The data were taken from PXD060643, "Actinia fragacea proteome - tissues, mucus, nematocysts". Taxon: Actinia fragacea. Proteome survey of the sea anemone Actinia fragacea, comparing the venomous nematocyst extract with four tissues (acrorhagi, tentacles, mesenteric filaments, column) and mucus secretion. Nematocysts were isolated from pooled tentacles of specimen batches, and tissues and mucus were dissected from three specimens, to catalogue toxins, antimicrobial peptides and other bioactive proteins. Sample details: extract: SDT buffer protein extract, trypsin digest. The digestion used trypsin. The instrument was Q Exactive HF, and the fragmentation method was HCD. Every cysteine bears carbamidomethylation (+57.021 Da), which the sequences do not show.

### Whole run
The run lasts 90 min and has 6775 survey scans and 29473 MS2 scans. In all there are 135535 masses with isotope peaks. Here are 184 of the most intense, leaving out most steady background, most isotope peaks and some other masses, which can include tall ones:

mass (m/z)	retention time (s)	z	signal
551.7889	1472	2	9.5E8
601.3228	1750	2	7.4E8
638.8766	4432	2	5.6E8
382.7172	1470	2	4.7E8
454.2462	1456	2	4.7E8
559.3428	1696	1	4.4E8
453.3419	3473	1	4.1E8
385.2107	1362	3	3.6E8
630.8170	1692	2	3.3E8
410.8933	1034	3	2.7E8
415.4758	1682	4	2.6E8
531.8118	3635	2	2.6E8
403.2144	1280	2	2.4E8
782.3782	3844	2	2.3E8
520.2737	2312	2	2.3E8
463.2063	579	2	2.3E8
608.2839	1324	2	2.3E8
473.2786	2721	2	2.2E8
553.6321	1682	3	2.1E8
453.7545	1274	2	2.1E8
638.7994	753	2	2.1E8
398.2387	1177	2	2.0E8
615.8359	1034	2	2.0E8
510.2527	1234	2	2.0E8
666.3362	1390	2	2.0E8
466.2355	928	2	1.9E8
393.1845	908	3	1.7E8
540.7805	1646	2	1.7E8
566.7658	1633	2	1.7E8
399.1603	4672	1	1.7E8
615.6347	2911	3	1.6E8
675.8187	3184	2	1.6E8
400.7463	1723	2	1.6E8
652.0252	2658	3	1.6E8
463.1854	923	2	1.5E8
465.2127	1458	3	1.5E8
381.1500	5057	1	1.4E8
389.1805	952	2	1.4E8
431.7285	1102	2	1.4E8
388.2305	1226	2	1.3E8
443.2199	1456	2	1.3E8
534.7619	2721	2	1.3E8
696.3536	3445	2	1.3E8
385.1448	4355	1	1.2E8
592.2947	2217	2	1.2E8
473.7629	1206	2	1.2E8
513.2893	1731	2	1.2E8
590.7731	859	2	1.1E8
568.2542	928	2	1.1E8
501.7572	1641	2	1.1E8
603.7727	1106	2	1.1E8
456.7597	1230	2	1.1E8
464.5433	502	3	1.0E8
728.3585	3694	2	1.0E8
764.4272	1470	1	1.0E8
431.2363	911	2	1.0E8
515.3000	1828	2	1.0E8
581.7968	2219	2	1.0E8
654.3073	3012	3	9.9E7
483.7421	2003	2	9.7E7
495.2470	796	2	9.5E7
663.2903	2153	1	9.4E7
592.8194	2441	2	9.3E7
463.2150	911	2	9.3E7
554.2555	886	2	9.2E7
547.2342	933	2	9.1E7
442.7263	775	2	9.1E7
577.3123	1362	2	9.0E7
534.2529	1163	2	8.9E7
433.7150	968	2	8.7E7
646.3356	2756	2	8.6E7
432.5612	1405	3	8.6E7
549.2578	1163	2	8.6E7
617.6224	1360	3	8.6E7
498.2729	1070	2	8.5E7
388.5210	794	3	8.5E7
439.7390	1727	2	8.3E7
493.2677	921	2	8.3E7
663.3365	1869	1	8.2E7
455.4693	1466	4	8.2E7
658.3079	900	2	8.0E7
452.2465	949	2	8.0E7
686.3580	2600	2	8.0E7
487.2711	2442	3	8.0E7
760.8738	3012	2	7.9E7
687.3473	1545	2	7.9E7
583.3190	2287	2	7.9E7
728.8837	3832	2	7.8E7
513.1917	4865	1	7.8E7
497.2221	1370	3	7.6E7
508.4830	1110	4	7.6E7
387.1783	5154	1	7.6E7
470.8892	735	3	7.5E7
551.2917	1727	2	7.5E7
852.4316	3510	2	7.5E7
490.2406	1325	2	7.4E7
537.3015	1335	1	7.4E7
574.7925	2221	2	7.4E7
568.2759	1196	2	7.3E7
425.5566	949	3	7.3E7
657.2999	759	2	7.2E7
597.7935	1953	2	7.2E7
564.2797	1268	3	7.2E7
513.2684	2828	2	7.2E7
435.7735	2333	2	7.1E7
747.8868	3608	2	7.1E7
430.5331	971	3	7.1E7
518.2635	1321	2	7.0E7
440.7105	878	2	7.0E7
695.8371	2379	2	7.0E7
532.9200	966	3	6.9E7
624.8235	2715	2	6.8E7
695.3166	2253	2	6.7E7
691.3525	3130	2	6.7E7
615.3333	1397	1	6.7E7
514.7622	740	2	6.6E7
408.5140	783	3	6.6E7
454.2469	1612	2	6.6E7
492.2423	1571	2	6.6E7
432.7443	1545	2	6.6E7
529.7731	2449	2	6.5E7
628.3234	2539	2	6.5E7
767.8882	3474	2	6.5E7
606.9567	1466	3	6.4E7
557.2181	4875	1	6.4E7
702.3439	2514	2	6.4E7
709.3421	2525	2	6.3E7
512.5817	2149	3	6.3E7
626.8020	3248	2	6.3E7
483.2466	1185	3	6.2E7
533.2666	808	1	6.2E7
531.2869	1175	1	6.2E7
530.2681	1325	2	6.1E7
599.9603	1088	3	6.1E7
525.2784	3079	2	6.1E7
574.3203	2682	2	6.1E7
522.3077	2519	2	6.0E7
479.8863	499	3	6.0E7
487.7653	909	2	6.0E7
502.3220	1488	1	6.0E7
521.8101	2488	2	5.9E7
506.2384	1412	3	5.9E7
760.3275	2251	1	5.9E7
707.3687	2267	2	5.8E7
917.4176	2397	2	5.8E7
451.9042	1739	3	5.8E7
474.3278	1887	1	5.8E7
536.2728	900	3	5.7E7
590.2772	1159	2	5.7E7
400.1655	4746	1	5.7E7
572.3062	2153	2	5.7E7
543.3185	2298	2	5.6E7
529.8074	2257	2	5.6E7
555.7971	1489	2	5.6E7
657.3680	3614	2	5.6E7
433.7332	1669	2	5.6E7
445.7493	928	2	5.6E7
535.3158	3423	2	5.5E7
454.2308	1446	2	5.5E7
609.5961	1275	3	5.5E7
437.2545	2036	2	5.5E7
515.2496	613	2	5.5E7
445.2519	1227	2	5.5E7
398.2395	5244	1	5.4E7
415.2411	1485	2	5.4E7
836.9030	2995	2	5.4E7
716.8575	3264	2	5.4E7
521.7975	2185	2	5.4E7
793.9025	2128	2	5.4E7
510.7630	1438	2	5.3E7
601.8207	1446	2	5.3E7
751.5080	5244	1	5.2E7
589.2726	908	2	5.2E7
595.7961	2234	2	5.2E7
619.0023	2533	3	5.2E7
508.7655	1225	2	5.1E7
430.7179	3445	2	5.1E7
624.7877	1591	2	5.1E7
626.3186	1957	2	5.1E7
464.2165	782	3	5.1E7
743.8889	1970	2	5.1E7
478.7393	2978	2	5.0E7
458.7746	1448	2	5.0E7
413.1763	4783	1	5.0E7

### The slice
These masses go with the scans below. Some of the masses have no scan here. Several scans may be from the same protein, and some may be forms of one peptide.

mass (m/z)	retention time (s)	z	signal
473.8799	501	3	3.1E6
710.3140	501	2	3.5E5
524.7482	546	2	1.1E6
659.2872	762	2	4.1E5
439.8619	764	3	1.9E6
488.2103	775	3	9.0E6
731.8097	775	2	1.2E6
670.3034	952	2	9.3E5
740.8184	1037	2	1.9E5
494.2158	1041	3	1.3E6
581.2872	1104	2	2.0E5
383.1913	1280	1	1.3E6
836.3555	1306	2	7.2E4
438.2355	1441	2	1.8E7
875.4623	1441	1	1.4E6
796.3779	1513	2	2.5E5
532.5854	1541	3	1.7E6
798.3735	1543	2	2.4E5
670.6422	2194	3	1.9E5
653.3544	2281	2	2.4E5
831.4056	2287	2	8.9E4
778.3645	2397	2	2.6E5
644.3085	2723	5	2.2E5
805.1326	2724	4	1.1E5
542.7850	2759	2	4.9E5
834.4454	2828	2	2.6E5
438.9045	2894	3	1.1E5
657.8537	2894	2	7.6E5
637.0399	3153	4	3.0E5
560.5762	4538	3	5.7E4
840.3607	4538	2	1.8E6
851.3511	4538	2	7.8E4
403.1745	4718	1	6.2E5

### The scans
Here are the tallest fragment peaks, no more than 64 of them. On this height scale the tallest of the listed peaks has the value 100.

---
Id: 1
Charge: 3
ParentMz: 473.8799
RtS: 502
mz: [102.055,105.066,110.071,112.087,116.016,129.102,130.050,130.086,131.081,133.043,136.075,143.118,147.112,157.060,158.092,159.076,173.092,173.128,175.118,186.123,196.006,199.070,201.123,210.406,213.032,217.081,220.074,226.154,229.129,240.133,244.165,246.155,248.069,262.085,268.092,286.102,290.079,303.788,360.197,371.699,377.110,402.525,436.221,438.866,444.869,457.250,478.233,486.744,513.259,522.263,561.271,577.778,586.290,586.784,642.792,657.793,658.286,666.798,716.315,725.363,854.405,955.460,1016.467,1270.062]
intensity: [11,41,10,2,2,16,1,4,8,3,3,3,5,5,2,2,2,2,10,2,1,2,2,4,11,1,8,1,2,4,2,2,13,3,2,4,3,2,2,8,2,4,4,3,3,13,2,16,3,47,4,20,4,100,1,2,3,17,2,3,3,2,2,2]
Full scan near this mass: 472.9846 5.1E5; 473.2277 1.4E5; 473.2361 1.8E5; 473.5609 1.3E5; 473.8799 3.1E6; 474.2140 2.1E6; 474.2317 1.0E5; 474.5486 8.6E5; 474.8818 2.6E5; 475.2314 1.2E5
Best candidate: SCEATEREPNAR
Est. probability: 99%
Alternative assignments: nothing close
Peak annotations: {"imm E": 102.055, "imm R-NH3": 112.087, "imm C(cam)": 133.043, "y1-NH3": 158.092, "AT internal": 173.092, "y1": 175.118, "a2": 220.074, "y4++": 229.129, "y2": 246.155, "b2": 248.069, "CE-CO internal": 262.085, "CE internal": 290.079, "y3": 360.197, "y6++": 371.699, "b3": 377.110, "y7++": 436.221, "y11+++": 444.869, "y4": 457.250, "y8-NH3++": 478.233, "y8++": 486.744, "y9-H2O++": 513.259, "y9++": 522.263, "y10-H2O++": 577.778, "y5": 586.290, "y10++": 586.784, "y11-H2O++": 657.793, "y11-NH3++": 658.286, "y11++": 666.798, "y6-NH3": 725.363, "y7-NH3": 854.405, "y8-NH3": 955.460}

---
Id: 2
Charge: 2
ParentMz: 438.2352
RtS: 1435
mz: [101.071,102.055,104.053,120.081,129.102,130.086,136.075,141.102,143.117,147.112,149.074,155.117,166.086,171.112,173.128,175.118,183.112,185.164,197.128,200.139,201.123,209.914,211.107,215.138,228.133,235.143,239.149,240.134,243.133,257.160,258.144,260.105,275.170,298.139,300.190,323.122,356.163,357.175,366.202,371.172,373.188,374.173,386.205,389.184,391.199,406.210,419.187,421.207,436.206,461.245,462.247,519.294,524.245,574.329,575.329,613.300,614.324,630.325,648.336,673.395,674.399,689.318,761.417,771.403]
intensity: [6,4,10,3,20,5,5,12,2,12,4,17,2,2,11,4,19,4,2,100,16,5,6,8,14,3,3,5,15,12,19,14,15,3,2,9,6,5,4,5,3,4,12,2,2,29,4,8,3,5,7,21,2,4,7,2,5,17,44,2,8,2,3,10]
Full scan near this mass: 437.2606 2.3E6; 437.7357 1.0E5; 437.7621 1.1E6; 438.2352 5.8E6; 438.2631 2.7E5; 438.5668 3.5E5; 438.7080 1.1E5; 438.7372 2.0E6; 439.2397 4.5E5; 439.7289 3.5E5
Best candidate: NIEIMQK
Est. probability: 99%
Alternative assignments: nothing close
Peak annotations: {"imm Q": 101.071, "imm E": 102.055, "imm M": 104.053, "y1-H2O": 129.102, "y1-NH3": 130.086, "y1": 147.112, "a2": 200.139, "b2-NH3": 211.107, "IE-CO internal": 215.138, "b2": 228.133, "IE internal": 243.133, "y2-H2O": 257.160, "y2-NH3": 258.144, "MQ internal": 260.105, "y2": 275.170, "EIM-H2O internal": 356.163, "b3": 357.175, "IMQ internal": 373.188, "EIM internal": 374.173, "y3-NH3": 389.184, "y3": 406.210, "y4": 519.294, "y5-H2O": 630.325, "y5": 648.336, "y6": 761.417}

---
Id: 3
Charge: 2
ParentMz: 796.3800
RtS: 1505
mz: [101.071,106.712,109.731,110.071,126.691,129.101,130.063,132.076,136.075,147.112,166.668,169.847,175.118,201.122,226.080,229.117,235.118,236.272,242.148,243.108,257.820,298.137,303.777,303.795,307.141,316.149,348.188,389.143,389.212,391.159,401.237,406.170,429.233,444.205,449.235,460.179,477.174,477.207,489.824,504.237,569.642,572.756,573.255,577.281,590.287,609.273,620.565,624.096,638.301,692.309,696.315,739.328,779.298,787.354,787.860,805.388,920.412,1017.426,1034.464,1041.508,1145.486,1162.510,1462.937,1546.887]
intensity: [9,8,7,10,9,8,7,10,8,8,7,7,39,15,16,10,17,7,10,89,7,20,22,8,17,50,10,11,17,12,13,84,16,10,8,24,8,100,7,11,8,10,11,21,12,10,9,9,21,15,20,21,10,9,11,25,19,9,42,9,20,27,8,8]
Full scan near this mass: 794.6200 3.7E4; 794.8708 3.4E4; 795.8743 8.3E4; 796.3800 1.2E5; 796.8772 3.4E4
Best candidate: unassigned

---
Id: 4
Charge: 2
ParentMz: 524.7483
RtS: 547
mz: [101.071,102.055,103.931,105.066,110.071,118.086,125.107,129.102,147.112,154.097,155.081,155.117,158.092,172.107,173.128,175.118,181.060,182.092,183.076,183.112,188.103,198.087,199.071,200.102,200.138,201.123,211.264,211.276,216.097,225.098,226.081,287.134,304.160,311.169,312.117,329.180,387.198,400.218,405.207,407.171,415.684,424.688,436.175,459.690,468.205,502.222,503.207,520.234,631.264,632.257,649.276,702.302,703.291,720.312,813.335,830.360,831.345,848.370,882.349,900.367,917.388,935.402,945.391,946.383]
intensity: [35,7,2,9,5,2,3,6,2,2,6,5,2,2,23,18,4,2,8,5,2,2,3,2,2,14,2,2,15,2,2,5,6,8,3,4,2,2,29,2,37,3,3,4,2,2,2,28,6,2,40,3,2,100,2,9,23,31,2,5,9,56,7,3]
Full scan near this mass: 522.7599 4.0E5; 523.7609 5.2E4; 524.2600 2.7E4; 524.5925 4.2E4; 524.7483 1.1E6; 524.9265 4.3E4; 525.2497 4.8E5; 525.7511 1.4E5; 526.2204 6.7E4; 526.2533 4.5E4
Best candidate: LSQAEDTER
Est. probability: 99%
Alternative assignments: nothing close
Peak annotations: {"imm Q": 101.071, "imm E": 102.055, "y1-NH3": 158.092, "QA-CO internal": 172.107, "a2": 173.128, "y1": 175.118, "b2-H2O": 183.112, "SQ-CO internal": 188.103, "SQ-H2O internal": 198.087, "QA internal": 200.102, "b2": 201.123, "SQ internal": 216.097, "y2-NH3": 287.134, "y2": 304.160, "b3-H2O": 311.169, "b3": 329.180, "y3-H2O": 387.198, "b4": 400.218, "y3": 405.207, "y7-H2O++": 415.684, "y7++": 424.688, "y8-NH3++": 459.690, "y8++": 468.205, "y4-H2O": 502.222, "y4-NH3": 503.207, "y4": 520.234, "y5-H2O": 631.264, "y5": 649.276, "y6-H2O": 702.302, "y6-NH3": 703.291, "y6": 720.312, "y7-H2O": 830.360, "y7-NH3": 831.345, "y7": 848.370, "y8-H2O": 917.388, "y8": 935.402}

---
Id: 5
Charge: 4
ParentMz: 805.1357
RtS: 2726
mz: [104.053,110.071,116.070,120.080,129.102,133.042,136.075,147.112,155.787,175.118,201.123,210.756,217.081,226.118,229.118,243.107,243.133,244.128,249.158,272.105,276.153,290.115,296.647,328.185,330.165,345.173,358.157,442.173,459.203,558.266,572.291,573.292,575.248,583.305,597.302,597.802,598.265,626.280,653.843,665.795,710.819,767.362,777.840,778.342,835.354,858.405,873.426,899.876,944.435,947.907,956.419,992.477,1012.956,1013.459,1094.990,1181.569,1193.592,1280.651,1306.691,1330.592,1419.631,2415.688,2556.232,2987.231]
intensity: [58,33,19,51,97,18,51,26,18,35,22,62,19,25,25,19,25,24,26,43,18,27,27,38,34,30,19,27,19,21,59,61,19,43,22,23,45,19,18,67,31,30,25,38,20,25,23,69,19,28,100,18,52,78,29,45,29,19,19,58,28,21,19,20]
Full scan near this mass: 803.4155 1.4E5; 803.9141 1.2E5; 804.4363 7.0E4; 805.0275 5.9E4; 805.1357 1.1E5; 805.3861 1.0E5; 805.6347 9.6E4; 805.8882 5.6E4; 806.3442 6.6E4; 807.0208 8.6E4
Best candidate: KDTVTKDELYILEDSHPQCSFIGHNDR
Est. probability: 90%
Alternative assignments: nothing close
Peak annotations: {"imm H": 110.071, "imm F": 120.080, "imm C(cam)": 133.042, "imm Y": 136.075, "y1": 175.118, "b2-H2O": 226.118, "b2": 244.128, "b6-H2O++": 328.185, "b3": 345.173, "DEL internal": 358.157, "b10++": 597.302, "b10++ iso1": 597.802, "y5": 598.265, "b11++": 653.843, "y11++": 665.795, "y13++": 777.840, "y13++ iso1": 778.342, "y14++": 835.354, "y15++": 899.876, "y16-NH3++": 947.907, "y16++": 956.419, "y17++": 1012.956, "y17++ iso1": 1013.459, "b10": 1193.592, "b11": 1306.691, "y11": 1330.592}

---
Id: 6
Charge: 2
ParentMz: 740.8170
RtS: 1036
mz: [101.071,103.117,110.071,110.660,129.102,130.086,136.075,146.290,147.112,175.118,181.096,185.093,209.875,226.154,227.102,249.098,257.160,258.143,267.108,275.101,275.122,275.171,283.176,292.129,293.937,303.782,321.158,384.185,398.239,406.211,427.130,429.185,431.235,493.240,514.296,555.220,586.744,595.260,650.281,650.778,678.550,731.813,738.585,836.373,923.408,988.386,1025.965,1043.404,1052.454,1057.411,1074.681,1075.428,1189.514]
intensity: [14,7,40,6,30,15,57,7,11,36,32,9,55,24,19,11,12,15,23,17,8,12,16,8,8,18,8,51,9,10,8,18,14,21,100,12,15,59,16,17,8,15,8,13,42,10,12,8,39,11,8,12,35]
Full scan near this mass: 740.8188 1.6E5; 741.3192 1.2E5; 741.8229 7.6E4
Best candidate: YQHESDLDSMQK
Est. probability: 99%
Alternative assignments: nothing close
Peak annotations: {"imm Q": 101.071, "imm H": 110.071, "y1-H2O": 129.102, "y1-NH3": 130.086, "imm Y": 136.075, "y1": 147.112, "HE-H2O internal": 249.098, "y2-H2O": 257.160, "y2-NH3": 258.143, "HE internal": 267.108, "b2-NH3": 275.101, "y2": 275.171, "b2": 292.129, "y3": 406.211, "b3": 429.185, "y4": 493.240, "y10-NH3++": 586.744, "y10++": 595.260, "y11-H2O++": 650.281, "y11-NH3++": 650.778, "prec-H2O++": 731.813, "y7": 836.373, "y8": 923.408, "y9": 1052.454, "b9-H2O": 1057.411, "b9": 1075.428, "y10": 1189.514}

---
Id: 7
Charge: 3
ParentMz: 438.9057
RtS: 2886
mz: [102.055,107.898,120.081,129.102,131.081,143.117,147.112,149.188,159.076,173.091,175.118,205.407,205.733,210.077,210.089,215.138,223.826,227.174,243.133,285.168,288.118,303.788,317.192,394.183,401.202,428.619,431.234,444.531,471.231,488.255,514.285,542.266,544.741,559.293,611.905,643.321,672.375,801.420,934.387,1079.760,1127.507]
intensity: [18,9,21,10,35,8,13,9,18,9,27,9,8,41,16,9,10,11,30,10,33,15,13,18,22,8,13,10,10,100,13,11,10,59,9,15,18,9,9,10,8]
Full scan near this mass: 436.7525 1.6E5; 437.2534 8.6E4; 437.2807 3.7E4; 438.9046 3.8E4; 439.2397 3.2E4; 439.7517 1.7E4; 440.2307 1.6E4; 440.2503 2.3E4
Best candidate: SAEILELAGNAAR
Est. probability: 99%
Alternative assignments: nothing close
Peak annotations: {"imm E": 102.055, "a2": 131.081, "b2": 159.076, "y1": 175.118, "EI-CO internal": 215.138, "IL internal": 227.174, "EI internal": 243.133, "b3": 288.118, "y3": 317.192, "b4": 401.202, "y4": 431.234, "y5-NH3": 471.231, "y5": 488.255, "b5": 514.285, "y6-NH3": 542.266, "y6": 559.293, "b6": 643.321, "y7": 672.375, "y8": 801.420}

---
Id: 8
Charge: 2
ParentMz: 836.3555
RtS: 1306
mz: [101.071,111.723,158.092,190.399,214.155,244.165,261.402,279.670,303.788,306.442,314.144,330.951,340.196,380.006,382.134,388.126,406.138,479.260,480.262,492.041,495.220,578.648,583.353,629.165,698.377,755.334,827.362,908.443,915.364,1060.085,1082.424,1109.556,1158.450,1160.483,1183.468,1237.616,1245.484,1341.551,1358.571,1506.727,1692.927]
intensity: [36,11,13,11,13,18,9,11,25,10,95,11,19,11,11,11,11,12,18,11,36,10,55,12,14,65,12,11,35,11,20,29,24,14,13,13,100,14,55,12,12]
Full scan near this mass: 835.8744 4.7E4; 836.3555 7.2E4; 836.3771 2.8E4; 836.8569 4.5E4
Best candidate: NAQISNECPYSCTK
Est. probability: 90%
Alternative assignments: nothing close
Peak annotations: {"imm Q": 101.071, "a2": 158.092, "b3": 314.144, "y4": 495.220, "y6": 755.334, "y7": 915.364, "y9": 1158.450, "y10": 1245.484, "y11-NH3": 1341.551, "y11": 1358.571}

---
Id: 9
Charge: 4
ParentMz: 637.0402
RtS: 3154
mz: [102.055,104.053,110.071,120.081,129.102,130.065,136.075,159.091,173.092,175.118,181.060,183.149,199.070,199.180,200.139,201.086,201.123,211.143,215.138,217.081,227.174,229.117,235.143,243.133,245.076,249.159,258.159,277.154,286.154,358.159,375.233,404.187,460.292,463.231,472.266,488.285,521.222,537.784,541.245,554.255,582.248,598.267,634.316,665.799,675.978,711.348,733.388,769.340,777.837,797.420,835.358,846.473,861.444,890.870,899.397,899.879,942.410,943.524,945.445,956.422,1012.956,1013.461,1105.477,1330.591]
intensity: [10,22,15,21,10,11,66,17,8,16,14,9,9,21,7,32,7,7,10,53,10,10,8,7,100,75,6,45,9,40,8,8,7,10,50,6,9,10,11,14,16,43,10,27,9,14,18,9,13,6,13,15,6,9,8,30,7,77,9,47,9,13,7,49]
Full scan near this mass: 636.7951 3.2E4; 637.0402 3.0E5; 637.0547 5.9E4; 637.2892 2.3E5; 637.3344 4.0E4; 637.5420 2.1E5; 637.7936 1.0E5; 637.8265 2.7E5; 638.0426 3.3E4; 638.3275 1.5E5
Relative to scan 5, this peptide measures about 672.38 Da lighter. Shared peaks include scan 5's y5, y11, y11++, y13++, y14++, y15++, y16++ and y17++. Moved by the same mass: scan 5's b10 to 521.222 (b4 here).
Best candidate: DELYILEDSHPQCSFIGHNDR
Est. probability: 99%
Alternative assignments: nothing close
Peak annotations: {"imm E": 102.055, "imm H": 110.071, "imm F": 120.081, "imm Y": 136.075, "y1": 175.118, "IL-CO internal": 199.180, "EL-CO internal": 215.138, "a2": 217.081, "IL internal": 227.174, "EL internal": 243.133, "b2": 245.076, "LY-CO internal": 249.159, "LY internal": 277.154, "b3": 358.159, "y3": 404.187, "b4": 521.222, "y4": 541.245, "y5": 598.267, "y11++": 665.799, "y6": 711.348, "y13++": 777.837, "y14++": 835.358, "y15-H2O++": 890.870, "y15++": 899.879, "y8": 945.445, "y16++": 956.422, "y17++": 1012.956, "y17++ iso1": 1013.461, "y9": 1105.477, "y11": 1330.591}
Likely interfering peptide: EAMPLVEQMVK (2+, m/z 637.83): b2 201.086, y5 634.316, y6 733.388, y7 846.473, y8 943.524

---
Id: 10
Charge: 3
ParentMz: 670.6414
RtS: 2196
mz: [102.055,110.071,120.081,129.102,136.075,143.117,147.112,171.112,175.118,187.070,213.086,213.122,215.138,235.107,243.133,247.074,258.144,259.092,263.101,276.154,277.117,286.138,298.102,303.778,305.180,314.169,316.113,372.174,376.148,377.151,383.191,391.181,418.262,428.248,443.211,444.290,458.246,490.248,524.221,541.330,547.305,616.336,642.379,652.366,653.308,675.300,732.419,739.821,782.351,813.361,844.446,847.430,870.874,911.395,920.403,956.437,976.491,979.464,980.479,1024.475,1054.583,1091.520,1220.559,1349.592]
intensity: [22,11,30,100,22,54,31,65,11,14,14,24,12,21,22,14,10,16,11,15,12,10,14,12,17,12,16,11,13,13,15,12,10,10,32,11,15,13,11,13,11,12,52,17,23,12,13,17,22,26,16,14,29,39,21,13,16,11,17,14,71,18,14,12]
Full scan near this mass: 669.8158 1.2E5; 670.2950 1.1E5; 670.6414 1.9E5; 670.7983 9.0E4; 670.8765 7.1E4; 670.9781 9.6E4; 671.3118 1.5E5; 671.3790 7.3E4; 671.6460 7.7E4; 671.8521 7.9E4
Best candidate: VAVDFEEEDDEGKEISAK
Est. probability: 99%
Alternative assignments: nothing close
Peak annotations: {"imm E": 102.055, "imm F": 120.081, "y1-H2O": 129.102, "a2": 143.117, "y1": 147.112, "b2": 171.112, "AVD internal": 286.138, "y3": 305.180, "y4": 418.262, "GKEI internal": 428.248, "y5": 547.305, "y12++": 675.300, "y7": 732.419, "y13++": 739.821, "y14++": 813.361, "y8-NH3": 844.446, "y15++": 870.874, "y16-H2O++": 911.395, "y16++": 920.403, "y9": 976.491, "y10": 1091.520, "y11": 1220.559, "y12": 1349.592}
Likely interfering peptide: EGEIEEYVDEK (2+, m/z 670.30): b2 187.070, y2 276.154, b3 316.113, y3 391.181, y4 490.248, y5 653.308, y6 782.351, y8 1024.475

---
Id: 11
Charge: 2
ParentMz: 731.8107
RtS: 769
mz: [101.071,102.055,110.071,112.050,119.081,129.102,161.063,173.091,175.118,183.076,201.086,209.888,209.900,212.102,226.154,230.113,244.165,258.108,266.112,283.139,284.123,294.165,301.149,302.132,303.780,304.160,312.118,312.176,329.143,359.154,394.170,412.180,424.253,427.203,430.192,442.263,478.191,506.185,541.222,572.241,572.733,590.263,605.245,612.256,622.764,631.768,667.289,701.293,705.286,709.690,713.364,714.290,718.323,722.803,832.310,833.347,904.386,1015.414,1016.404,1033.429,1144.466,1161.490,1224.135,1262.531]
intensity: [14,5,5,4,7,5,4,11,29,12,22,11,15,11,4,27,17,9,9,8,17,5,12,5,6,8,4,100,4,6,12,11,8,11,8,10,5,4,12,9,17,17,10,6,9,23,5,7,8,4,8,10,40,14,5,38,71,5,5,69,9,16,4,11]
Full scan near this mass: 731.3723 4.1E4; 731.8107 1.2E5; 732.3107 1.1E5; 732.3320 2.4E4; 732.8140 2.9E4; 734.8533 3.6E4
Best candidate: EATQEADQYDHR
Est. probability: 99%
Alternative assignments: nothing close
Peak annotations: {"imm Q": 101.071, "a1": 102.055, "imm H": 110.071, "a2": 173.091, "y1": 175.118, "b2-H2O": 183.076, "b2": 201.086, "TQ-H2O internal": 212.102, "TQ internal": 230.113, "QE internal": 258.108, "ATQ-H2O internal": 283.139, "b3-H2O": 284.123, "y2-H2O": 294.165, "ATQ internal": 301.149, "b3": 302.132, "y2": 312.176, "QEA internal": 329.143, "TQE internal": 359.154, "b4-H2O": 412.180, "y3": 427.203, "b4": 430.192, "ADQY internal": 478.191, "b5-H2O": 541.222, "y9-H2O++": 572.241, "y9-NH3++": 572.733, "y4": 590.263, "b6-H2O": 612.256, "y10-H2O++": 622.764, "y10++": 631.768, "y11++": 667.289, "y5-NH3": 701.293, "y5": 718.323, "prec-H2O++": 722.803, "y6": 833.347, "y7": 904.386, "y8-H2O": 1015.414, "y8-NH3": 1016.404, "y8": 1033.429, "y9-NH3": 1144.466, "y9": 1161.490, "y10": 1262.531}

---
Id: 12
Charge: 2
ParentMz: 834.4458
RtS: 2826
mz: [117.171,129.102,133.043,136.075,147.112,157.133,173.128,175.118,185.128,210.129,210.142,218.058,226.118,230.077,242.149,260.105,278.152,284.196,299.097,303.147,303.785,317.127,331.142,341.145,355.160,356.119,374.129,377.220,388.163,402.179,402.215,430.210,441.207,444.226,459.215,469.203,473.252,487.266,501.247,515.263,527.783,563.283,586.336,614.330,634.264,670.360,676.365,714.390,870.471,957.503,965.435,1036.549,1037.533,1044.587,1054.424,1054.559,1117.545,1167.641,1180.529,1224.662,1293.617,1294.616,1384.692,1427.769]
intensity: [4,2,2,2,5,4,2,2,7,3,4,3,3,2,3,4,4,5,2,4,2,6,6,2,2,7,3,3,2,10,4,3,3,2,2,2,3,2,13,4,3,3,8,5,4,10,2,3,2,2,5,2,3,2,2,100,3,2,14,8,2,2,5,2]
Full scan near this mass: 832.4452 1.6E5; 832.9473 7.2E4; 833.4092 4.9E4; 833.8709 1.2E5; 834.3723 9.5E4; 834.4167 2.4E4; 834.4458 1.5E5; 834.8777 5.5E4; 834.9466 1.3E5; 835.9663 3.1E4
Best candidate: AIVCGIPSSLPAQAQR
Est. probability: 99%
Alternative assignments: nothing close
Peak annotations: {"imm C(cam)": 133.043, "a2": 157.133, "y1": 175.118, "b2": 185.128, "CG internal": 218.058, "VC internal": 260.105, "b3": 284.196, "VCG internal": 317.127, "CGI internal": 331.142, "IVCG internal": 430.210, "b4": 444.226, "a5": 473.252, "b5": 501.247, "y10++": 527.783, "a6": 586.336, "b6": 614.330, "y6": 670.360, "y8": 870.471, "y9": 957.503, "y10-H2O": 1036.549, "y10-NH3": 1037.533, "y10": 1054.559, "y11": 1167.641, "y12": 1224.662, "y13": 1384.692}
Likely interfering peptide: DGGGSISQCELGEVMK (2+, m/z 833.87): y1 147.112, b3 230.077, y2 278.152, b5 374.129, y3 377.220, y5 563.283, y6 676.365, y8 965.435, y10 1180.529, y11 1293.617

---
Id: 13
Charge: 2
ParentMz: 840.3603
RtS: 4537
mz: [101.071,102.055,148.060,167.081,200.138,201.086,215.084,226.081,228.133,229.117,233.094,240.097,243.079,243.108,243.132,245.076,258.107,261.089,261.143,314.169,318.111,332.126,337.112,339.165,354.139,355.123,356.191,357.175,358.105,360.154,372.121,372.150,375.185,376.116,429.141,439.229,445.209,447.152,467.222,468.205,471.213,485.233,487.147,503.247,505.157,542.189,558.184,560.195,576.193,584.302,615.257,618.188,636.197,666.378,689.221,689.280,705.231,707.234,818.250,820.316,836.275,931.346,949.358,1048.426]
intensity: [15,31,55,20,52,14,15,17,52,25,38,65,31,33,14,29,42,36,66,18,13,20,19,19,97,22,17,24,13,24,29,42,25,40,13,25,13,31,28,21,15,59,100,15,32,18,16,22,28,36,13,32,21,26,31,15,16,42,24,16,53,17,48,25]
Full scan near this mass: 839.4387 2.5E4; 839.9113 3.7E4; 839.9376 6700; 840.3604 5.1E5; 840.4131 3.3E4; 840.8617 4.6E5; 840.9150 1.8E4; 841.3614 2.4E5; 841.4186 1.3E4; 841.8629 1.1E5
Best candidate: EMEDMAELVEQNLE
Est. probability: 99%
Alternative assignments: nothing close
Peak annotations: {"imm Q": 101.071, "a1": 102.055, "y1": 148.060, "NL-CO internal": 200.138, "AE internal": 201.086, "NL internal": 228.133, "VE internal": 229.117, "a2": 233.094, "EQ-H2O internal": 240.097, "b2-H2O": 243.079, "QN internal": 243.108, "y2-H2O": 243.132, "ED internal": 245.076, "EQ internal": 258.107, "b2": 261.089, "y2": 261.143, "AEL internal": 314.169, "DMA internal": 318.111, "MAE internal": 332.126, "EQN-H2O internal": 354.139, "QNL internal": 356.191, "y3-H2O": 357.175, "MED-H2O internal": 358.105, "b3-H2O": 372.121, "EQN internal": 372.150, "y3": 375.185, "MED internal": 376.116, "MAEL internal": 445.209, "EDMA internal": 447.152, "y4-H2O": 485.233, "b4-H2O": 487.147, "y4": 503.247, "b4": 505.157, "y5-NH3": 615.257, "b5-H2O": 618.188, "b5": 636.197, "b6-H2O": 689.221, "b6": 707.234, "b7": 836.275, "b8-H2O": 931.346, "b8": 949.358, "b9": 1048.426}

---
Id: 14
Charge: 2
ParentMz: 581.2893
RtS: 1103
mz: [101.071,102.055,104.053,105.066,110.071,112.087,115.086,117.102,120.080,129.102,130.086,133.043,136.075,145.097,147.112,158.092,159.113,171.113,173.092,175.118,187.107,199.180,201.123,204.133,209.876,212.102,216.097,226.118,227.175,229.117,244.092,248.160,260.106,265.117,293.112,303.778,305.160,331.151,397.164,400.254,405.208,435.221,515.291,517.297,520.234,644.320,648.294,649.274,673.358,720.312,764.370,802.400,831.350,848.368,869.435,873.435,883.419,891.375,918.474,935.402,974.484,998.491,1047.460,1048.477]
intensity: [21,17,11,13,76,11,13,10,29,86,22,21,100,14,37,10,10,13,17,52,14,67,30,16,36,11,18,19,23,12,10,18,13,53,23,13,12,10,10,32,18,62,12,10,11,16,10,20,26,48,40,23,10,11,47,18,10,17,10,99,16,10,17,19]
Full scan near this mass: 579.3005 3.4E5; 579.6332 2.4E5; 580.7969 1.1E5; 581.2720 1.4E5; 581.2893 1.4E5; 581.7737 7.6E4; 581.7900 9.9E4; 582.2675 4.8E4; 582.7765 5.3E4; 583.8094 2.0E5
Relative to scan 4, this peptide measures about 113.08 Da heavier. The peaks in common include scan 4's y1, y3, y4, y5, y6, y7 and y8.
Best candidate: LLSQAEDTER
Est. probability: 99%
Alternative assignments: nothing close
Peak annotations: {"imm Q": 101.071, "imm E": 102.055, "imm R-NH3": 112.087, "y1-NH3": 158.092, "y1": 175.118, "a2": 199.180, "b2": 227.175, "y3": 405.208, "y4": 520.234, "y5": 649.274, "y6": 720.312, "y7-NH3": 831.350, "y7": 848.368, "y8": 935.402, "y9": 1048.477}

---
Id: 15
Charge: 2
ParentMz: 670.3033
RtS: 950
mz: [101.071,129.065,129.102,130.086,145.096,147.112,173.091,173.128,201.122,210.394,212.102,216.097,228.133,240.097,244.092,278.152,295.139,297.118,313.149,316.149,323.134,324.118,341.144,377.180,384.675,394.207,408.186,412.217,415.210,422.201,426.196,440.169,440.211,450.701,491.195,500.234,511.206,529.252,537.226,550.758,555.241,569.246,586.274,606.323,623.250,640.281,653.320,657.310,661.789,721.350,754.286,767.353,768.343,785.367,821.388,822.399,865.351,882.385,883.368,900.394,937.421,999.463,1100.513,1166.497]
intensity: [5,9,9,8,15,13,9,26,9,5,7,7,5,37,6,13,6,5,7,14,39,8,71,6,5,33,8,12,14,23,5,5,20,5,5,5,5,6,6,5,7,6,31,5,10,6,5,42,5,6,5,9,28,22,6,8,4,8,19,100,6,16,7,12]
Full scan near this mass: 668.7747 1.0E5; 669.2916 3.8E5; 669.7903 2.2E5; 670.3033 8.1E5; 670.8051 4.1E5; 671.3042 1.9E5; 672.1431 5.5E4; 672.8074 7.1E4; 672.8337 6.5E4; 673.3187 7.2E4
Best candidate: TADNDTDTDTLR at M+2
Est. probability: 25%
Alternative assignments: nothing close
Peak annotations: {"a2": 145.096, "b2": 173.091, "y7": 821.388, "y7 iso1": 822.399}

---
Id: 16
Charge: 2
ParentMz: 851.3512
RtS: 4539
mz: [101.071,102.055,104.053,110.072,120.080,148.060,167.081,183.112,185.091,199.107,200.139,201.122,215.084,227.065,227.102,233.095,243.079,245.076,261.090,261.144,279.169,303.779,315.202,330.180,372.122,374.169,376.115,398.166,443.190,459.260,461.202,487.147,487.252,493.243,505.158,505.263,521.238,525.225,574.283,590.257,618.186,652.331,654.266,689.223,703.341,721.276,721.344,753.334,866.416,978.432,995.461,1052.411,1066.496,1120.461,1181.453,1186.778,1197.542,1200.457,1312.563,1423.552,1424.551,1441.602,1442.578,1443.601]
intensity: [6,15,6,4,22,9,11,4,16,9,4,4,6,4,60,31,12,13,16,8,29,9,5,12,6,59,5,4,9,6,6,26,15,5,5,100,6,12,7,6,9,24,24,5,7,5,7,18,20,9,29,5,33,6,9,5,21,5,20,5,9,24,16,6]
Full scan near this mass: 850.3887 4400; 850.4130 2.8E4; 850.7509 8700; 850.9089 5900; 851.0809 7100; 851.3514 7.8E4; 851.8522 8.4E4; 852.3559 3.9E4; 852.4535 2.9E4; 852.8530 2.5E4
Against scan 13, the neutral mass is about 21.98 Da heavier. Shared peaks include scan 13's b2, b4, y1 and y2.
Best candidate: EMEDMAELVEQNLE, carrying a sodium ion in place of a proton (+21.982 Da) at an undetermined site
Est. probability: 90%
Alternative assignments: nothing close
Peak annotations: {"imm Q": 101.071, "a1": 102.055, "imm M": 104.053, "y1": 148.060, "ED-H2O internal": 227.065, "a2": 233.095, "b2-H2O": 243.079, "ED internal": 245.076, "b2": 261.090, "y2": 261.144, "b3-H2O": 372.122, "MED internal": 376.115, "b4-H2O": 487.147, "b4": 505.158, "b5-H2O": 618.186, "y5": 654.266, "b6-H2O": 689.223, "y6": 753.334, "y7": 866.416, "y8-NH3": 978.432, "y8": 995.461, "y9": 1066.496, "b10-H2O": 1181.453, "y10": 1197.542, "y11": 1312.563, "b12-H2O": 1423.552, "y12": 1441.602}

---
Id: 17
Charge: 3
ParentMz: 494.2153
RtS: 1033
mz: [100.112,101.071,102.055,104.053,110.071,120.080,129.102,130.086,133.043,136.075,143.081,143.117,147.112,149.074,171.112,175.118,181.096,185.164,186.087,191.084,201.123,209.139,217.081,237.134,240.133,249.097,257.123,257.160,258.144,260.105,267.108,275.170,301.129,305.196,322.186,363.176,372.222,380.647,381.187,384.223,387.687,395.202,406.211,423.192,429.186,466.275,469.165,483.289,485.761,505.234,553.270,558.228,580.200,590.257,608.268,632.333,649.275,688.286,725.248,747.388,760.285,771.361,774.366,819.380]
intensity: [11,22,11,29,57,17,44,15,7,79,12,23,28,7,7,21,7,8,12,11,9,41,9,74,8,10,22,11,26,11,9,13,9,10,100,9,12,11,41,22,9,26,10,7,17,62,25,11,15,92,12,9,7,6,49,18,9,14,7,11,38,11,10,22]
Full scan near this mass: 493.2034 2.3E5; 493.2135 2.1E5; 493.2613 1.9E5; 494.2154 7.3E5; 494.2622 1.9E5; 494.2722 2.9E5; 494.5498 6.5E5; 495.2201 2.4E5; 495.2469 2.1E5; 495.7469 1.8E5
Same neutral mass as scan 6, in a different charge state and at about the same time. Shared peaks include scan 6's b3, y1, y2 and y3.
Best candidate: YQHESDLDSMQK
Est. probability: 99%
Alternative assignments: nothing close
Peak annotations: {"imm Q": 101.071, "imm E": 102.055, "imm M": 104.053, "imm H": 110.071, "y1-H2O": 129.102, "y1-NH3": 130.086, "imm Y": 136.075, "y1": 147.112, "y2-H2O": 257.160, "y2-NH3": 258.144, "y2": 275.170, "b6++": 380.647, "y3": 406.211, "b3": 429.186, "HESD internal": 469.165, "b4": 558.228, "y5-H2O": 590.257, "y5": 608.268, "b6": 760.285}

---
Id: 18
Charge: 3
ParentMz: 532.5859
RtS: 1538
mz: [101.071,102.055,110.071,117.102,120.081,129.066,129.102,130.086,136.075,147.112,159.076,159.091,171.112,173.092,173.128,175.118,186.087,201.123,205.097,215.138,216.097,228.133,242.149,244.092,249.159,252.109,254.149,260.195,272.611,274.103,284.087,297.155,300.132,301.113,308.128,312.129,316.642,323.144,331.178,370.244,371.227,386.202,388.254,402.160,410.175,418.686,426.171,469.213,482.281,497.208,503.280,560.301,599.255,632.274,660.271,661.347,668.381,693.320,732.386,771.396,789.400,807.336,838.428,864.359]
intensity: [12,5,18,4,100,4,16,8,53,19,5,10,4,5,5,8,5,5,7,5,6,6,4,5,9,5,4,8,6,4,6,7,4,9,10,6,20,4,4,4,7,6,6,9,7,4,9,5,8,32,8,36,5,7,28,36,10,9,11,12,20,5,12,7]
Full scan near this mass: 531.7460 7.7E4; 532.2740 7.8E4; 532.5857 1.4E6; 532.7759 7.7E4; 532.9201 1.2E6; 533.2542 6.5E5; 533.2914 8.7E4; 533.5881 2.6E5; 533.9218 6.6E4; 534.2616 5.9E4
Best candidate: SSHNAYFGATGDQLK
Est. probability: 99%
Alternative assignments: nothing close
Peak annotations: {"imm Q": 101.071, "imm H": 110.071, "imm F": 120.081, "GA internal": 129.066, "y1-H2O": 129.102, "y1-NH3": 130.086, "imm Y": 136.075, "y1": 147.112, "TG internal": 159.076, "AT internal": 173.092, "NA internal": 186.087, "FG internal": 205.097, "DQ-CO internal": 216.097, "QL internal": 242.149, "DQ internal": 244.092, "HN internal": 252.109, "y2": 260.195, "TGD internal": 274.103, "GDQ internal": 301.113, "b3": 312.129, "HNA internal": 323.144, "y6++": 331.178, "y3-H2O": 370.244, "y3-NH3": 371.227, "y8-H2O++": 386.202, "y3": 388.254, "TGDQ internal": 402.160, "SHNA internal": 410.175, "b4": 426.171, "a5": 469.213, "b5": 497.208, "y4": 503.280, "y5": 560.301, "a6": 632.274, "b6": 660.271, "y6": 661.347, "y7": 732.386, "y8-H2O": 771.396, "y8": 789.400, "b7": 807.336, "b8": 864.359}

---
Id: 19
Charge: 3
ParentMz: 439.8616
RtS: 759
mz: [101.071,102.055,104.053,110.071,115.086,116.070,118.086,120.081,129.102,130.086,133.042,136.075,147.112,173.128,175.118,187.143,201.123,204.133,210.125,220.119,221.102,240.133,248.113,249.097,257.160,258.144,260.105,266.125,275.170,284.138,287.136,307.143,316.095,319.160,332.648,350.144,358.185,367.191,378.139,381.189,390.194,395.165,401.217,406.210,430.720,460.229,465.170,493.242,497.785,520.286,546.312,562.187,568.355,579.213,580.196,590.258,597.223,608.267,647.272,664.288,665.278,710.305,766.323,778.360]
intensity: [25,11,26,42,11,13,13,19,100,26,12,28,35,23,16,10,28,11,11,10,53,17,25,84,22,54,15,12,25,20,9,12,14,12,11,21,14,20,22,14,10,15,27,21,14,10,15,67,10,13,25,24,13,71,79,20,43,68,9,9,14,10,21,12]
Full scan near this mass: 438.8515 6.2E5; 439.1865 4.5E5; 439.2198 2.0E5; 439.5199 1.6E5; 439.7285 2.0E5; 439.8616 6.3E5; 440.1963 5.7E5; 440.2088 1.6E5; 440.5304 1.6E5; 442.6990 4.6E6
Against scan 6, this peptide measures about 163.06 Da lighter. The peaks in common include scan 6's y1, y2, y3 and y4. Shifted by that mass: scan 6's b3 to 266.125 (b2 here).
Best candidate: QHESDLDSMQK
Est. probability: 99%
Alternative assignments: nothing close
Peak annotations: {"a1": 101.071, "imm E": 102.055, "imm M": 104.053, "imm H": 110.071, "y1-H2O": 129.102, "y1-NH3": 130.086, "y1": 147.112, "b2-H2O": 248.113, "b2-NH3": 249.097, "y2-H2O": 257.160, "y2-NH3": 258.144, "MQ internal": 260.105, "b2": 266.125, "y2": 275.170, "b3-NH3": 378.139, "b3": 395.165, "y3": 406.210, "b4-NH3": 465.170, "y4": 493.242, "b5-H2O": 579.213, "b5-NH3": 580.196, "y5-H2O": 590.258, "b5": 597.223, "y5": 608.267, "b6": 710.305}

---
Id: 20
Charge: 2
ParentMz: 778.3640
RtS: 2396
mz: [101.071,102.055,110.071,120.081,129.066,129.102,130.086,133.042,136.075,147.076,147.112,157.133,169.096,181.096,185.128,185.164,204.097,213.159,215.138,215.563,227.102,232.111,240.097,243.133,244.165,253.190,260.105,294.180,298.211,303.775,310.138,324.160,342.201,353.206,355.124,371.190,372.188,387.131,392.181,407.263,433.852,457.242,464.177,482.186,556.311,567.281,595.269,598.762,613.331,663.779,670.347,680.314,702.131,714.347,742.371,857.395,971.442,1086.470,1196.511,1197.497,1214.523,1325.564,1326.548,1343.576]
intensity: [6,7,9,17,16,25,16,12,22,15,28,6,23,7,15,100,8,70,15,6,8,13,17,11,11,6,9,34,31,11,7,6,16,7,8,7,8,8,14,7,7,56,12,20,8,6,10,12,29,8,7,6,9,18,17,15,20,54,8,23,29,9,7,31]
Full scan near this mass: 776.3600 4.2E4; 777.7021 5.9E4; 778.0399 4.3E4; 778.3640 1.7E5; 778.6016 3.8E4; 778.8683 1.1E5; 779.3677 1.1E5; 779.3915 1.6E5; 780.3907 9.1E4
Best candidate: VLEQDNDEGVYFK
Est. probability: 99%
Alternative assignments: nothing close
Peak annotations: {"imm Q": 101.071, "imm E": 102.055, "imm F": 120.081, "y1-H2O": 129.102, "y1-NH3": 130.086, "imm Y": 136.075, "y1": 147.112, "a2": 185.164, "b2": 213.159, "LE-CO internal": 215.138, "LE internal": 243.133, "y2": 294.180, "b3": 342.201, "LEQ internal": 371.190, "y3": 457.242, "y4": 556.311, "y10-H2O++": 598.762, "y5": 613.331, "y11-NH3++": 663.779, "y6": 742.371, "y7": 857.395, "y8": 971.442, "y9": 1086.470, "y10-H2O": 1196.511, "y10-NH3": 1197.497, "y10": 1214.523, "y11-H2O": 1325.564, "y11-NH3": 1326.548, "y11": 1343.576}

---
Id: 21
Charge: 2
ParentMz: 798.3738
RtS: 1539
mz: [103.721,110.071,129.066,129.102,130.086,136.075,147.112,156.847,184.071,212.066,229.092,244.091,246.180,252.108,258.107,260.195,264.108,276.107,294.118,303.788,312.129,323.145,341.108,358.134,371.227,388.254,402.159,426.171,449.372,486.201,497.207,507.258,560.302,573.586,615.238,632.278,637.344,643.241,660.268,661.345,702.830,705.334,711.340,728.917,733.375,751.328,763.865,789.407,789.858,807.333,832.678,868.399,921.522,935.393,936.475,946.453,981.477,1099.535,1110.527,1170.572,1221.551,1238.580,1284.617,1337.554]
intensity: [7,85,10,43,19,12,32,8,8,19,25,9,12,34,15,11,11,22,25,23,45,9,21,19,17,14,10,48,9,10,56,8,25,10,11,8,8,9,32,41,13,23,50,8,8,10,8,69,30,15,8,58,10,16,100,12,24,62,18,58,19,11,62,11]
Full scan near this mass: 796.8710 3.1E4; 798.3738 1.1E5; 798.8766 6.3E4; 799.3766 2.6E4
The same neutral mass as scan 18, in a different charge state and at about the same time. The peaks in common include that scan's b6, b7, y1, y2, y3, y5, y6 and y8.
Best candidate: SSHNAYFGATGDQLK
Est. probability: 99%
Alternative assignments: nothing close
Peak annotations: {"imm H": 110.071, "GA internal": 129.066, "y1-H2O": 129.102, "y1-NH3": 130.086, "imm Y": 136.075, "y1": 147.112, "DQ internal": 244.091, "HN internal": 252.108, "y2": 260.195, "b3-H2O": 294.118, "b3": 312.129, "HNA internal": 323.145, "y3-NH3": 371.227, "y3": 388.254, "TGDQ internal": 402.159, "b4": 426.171, "b5": 497.207, "y5": 560.302, "a6": 632.278, "b6-NH3": 643.241, "b6": 660.268, "y6": 661.345, "y13-NH3++": 702.830, "y13++": 711.340, "y8": 789.407, "prec-NH3++": 789.858, "b7": 807.333, "b9": 935.393, "y9": 936.475, "y10": 1099.535, "y11": 1170.572, "y12": 1284.617}

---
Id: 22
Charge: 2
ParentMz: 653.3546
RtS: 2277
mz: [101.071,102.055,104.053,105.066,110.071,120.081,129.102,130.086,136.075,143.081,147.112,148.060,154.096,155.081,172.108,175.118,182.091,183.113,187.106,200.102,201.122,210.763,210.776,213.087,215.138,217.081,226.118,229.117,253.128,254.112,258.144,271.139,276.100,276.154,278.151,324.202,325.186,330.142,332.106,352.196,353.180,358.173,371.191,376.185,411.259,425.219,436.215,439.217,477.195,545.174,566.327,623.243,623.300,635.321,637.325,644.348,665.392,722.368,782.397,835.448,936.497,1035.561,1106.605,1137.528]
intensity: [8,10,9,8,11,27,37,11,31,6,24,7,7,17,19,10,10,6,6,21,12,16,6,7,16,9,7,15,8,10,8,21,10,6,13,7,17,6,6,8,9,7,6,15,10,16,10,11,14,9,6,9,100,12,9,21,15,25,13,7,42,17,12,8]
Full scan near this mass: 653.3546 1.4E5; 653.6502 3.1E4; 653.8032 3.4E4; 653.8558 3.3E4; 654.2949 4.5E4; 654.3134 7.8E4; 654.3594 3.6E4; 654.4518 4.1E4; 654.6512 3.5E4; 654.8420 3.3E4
Best candidate: QAAVTLVPSYEK
Est. probability: 99%
Alternative assignments: nothing close
Peak annotations: {"a1": 101.071, "imm E": 102.055, "y1-H2O": 129.102, "y1-NH3": 130.086, "imm Y": 136.075, "AA internal": 143.081, "y1": 147.112, "a2": 172.108, "b2-H2O": 182.091, "VT-H2O internal": 183.113, "b2": 200.102, "VT internal": 201.122, "TL internal": 215.138, "b3-H2O": 253.128, "b3-NH3": 254.112, "y2-H2O": 258.144, "b3": 271.139, "y2": 276.154, "b4-H2O": 352.196, "b4-NH3": 353.180, "TLVP internal": 411.259, "y3": 439.217, "PSYE internal": 477.195, "b6-H2O": 566.327, "y5": 623.300, "prec-H2O++": 644.348, "b7-H2O": 665.392, "y6": 722.368, "y7": 835.448, "y8": 936.497, "y9": 1035.561, "y10": 1106.605}

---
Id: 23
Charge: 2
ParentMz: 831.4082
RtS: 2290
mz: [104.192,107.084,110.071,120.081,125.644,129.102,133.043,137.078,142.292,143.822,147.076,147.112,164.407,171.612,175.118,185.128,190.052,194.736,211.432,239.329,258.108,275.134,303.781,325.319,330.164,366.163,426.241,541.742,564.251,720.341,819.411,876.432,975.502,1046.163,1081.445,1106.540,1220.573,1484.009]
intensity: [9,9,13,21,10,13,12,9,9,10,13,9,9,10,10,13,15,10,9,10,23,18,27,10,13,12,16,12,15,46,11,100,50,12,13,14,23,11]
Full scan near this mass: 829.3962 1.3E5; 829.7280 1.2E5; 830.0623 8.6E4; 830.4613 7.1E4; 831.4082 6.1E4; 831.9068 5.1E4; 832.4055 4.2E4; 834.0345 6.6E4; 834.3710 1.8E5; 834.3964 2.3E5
Best candidate: IAEQNMVGVGVGCATR
Est. probability: 99%
Alternative assignments: nothing close
Peak annotations: {"imm C(cam)": 133.043, "y1": 175.118, "b2": 185.128, "EQ internal": 258.108, "y5": 564.251, "y7": 720.341, "y8": 819.411, "y9": 876.432, "y10": 975.502, "y11": 1106.540, "y12": 1220.573}

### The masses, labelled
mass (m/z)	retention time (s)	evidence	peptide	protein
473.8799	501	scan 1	SCEATEREPNAR	Fascin (A0A6P8I187)
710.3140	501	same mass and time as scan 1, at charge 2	SCEATEREPNAR	Fascin (A0A6P8I187)
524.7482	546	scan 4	LSQAEDTER	Tropomyosin-2-like (A0A6P8I3W1)
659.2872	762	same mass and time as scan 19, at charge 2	QHESDLDSMQK	Tropomyosin-2-like (A0A6P8I3W1)
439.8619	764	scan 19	QHESDLDSMQK	Tropomyosin-2-like (A0A6P8I3W1)
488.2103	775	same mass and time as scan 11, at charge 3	EATQEADQYDHR	Tropomyosin-2-like (A0A6P8I3W1)
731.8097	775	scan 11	EATQEADQYDHR	Tropomyosin-2-like (A0A6P8I3W1)
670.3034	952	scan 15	TADNDTDTDTLR at M+2 (only a guess)	Uncharacterized protein LOC116303040 (A0A6P8INE8), if the peptide is right
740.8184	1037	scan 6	YQHESDLDSMQK	Tropomyosin-2-like (A0A6P8I3W1)
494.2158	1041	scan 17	YQHESDLDSMQK	Tropomyosin-2-like (A0A6P8I3W1)
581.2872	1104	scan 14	LLSQAEDTER	Tropomyosin-2-like (A0A6P8I3W1)
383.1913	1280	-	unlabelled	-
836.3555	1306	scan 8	NAQISNECPYSCTK	Uncharacterized protein LOC116291117 (A0A6P8HCD2)
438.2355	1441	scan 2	NIEIMQK	Tropomyosin-2-like (A0A6P8I3W1)
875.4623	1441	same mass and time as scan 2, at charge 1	NIEIMQK	Tropomyosin-2-like (A0A6P8I3W1)
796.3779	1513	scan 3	unlabelled	-
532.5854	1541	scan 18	SSHNAYFGATGDQLK	Fascin (A0A6P8I187)
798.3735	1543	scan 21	SSHNAYFGATGDQLK	Fascin (A0A6P8I187)
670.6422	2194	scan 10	VAVDFEEEDDEGKEISAK	Uncharacterized protein LOC116291117 (A0A6P8HCD2)
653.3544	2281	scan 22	QAAVTLVPSYEK	Uncharacterized protein LOC116303040 (A0A6P8INE8)
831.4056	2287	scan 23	IAEQNMVGVGVGCATR	transketolase (A0A6P8IW28)
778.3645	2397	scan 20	VLEQDNDEGVYFK	Fascin (A0A6P8I187)
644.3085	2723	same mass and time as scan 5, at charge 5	KDTVTKDELYILEDSHPQCSFIGHNDR	Fascin (A0A6P8I187)
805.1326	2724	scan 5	KDTVTKDELYILEDSHPQCSFIGHNDR	Fascin (A0A6P8I187)
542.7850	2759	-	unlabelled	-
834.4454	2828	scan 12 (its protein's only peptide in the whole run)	AIVCGIPSSLPAQAQR	N(G),N(G)-dimethylarginine dimethylaminohydrolase 1-like (A0A6P8I8P1) (rests on one peptide)
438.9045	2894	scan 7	SAEILELAGNAAR	Histone H2A (A0A6P8HLE3)
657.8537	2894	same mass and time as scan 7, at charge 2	SAEILELAGNAAR	Histone H2A (A0A6P8HLE3)
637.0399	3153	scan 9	DELYILEDSHPQCSFIGHNDR	Fascin (A0A6P8I187)
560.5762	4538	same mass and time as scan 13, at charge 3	EMEDMAELVEQNLE	Tropomyosin-2-like (A0A6P8I3W1)
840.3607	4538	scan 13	EMEDMAELVEQNLE	Tropomyosin-2-like (A0A6P8I3W1)
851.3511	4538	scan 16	EMEDMAELVEQNLE with a sodium ion in place of a proton (+21.982 Da) (unlocalised)	Tropomyosin-2-like (A0A6P8I3W1)
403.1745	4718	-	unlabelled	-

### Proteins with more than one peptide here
- Scans 1, 5, 9, 18, 20 and 21: 5 peptides of Fascin (LOC116297236, A0A6P8I187, Actinia tenebrosa). These scans cover residues 42-54, 70-81, 95-109 and 230-256 of its 479 residues.
- Scans 2, 4, 6, 11, 13, 14, 16, 17 and 19: 7 peptides of Tropomyosin-2-like (LOC116295717, A0A6P8I3W1, Actinia tenebrosa). These scans cover residues 45-56, 116-134, 201-210 and 239-252 of its 252 residues.
- Scans 8 and 10: 2 peptides of Uncharacterized protein LOC116291117 (LOC116291117, A0A6P8HCD2, Actinia tenebrosa). These scans cover residues 27-44 and 339-352 of its 1418 residues.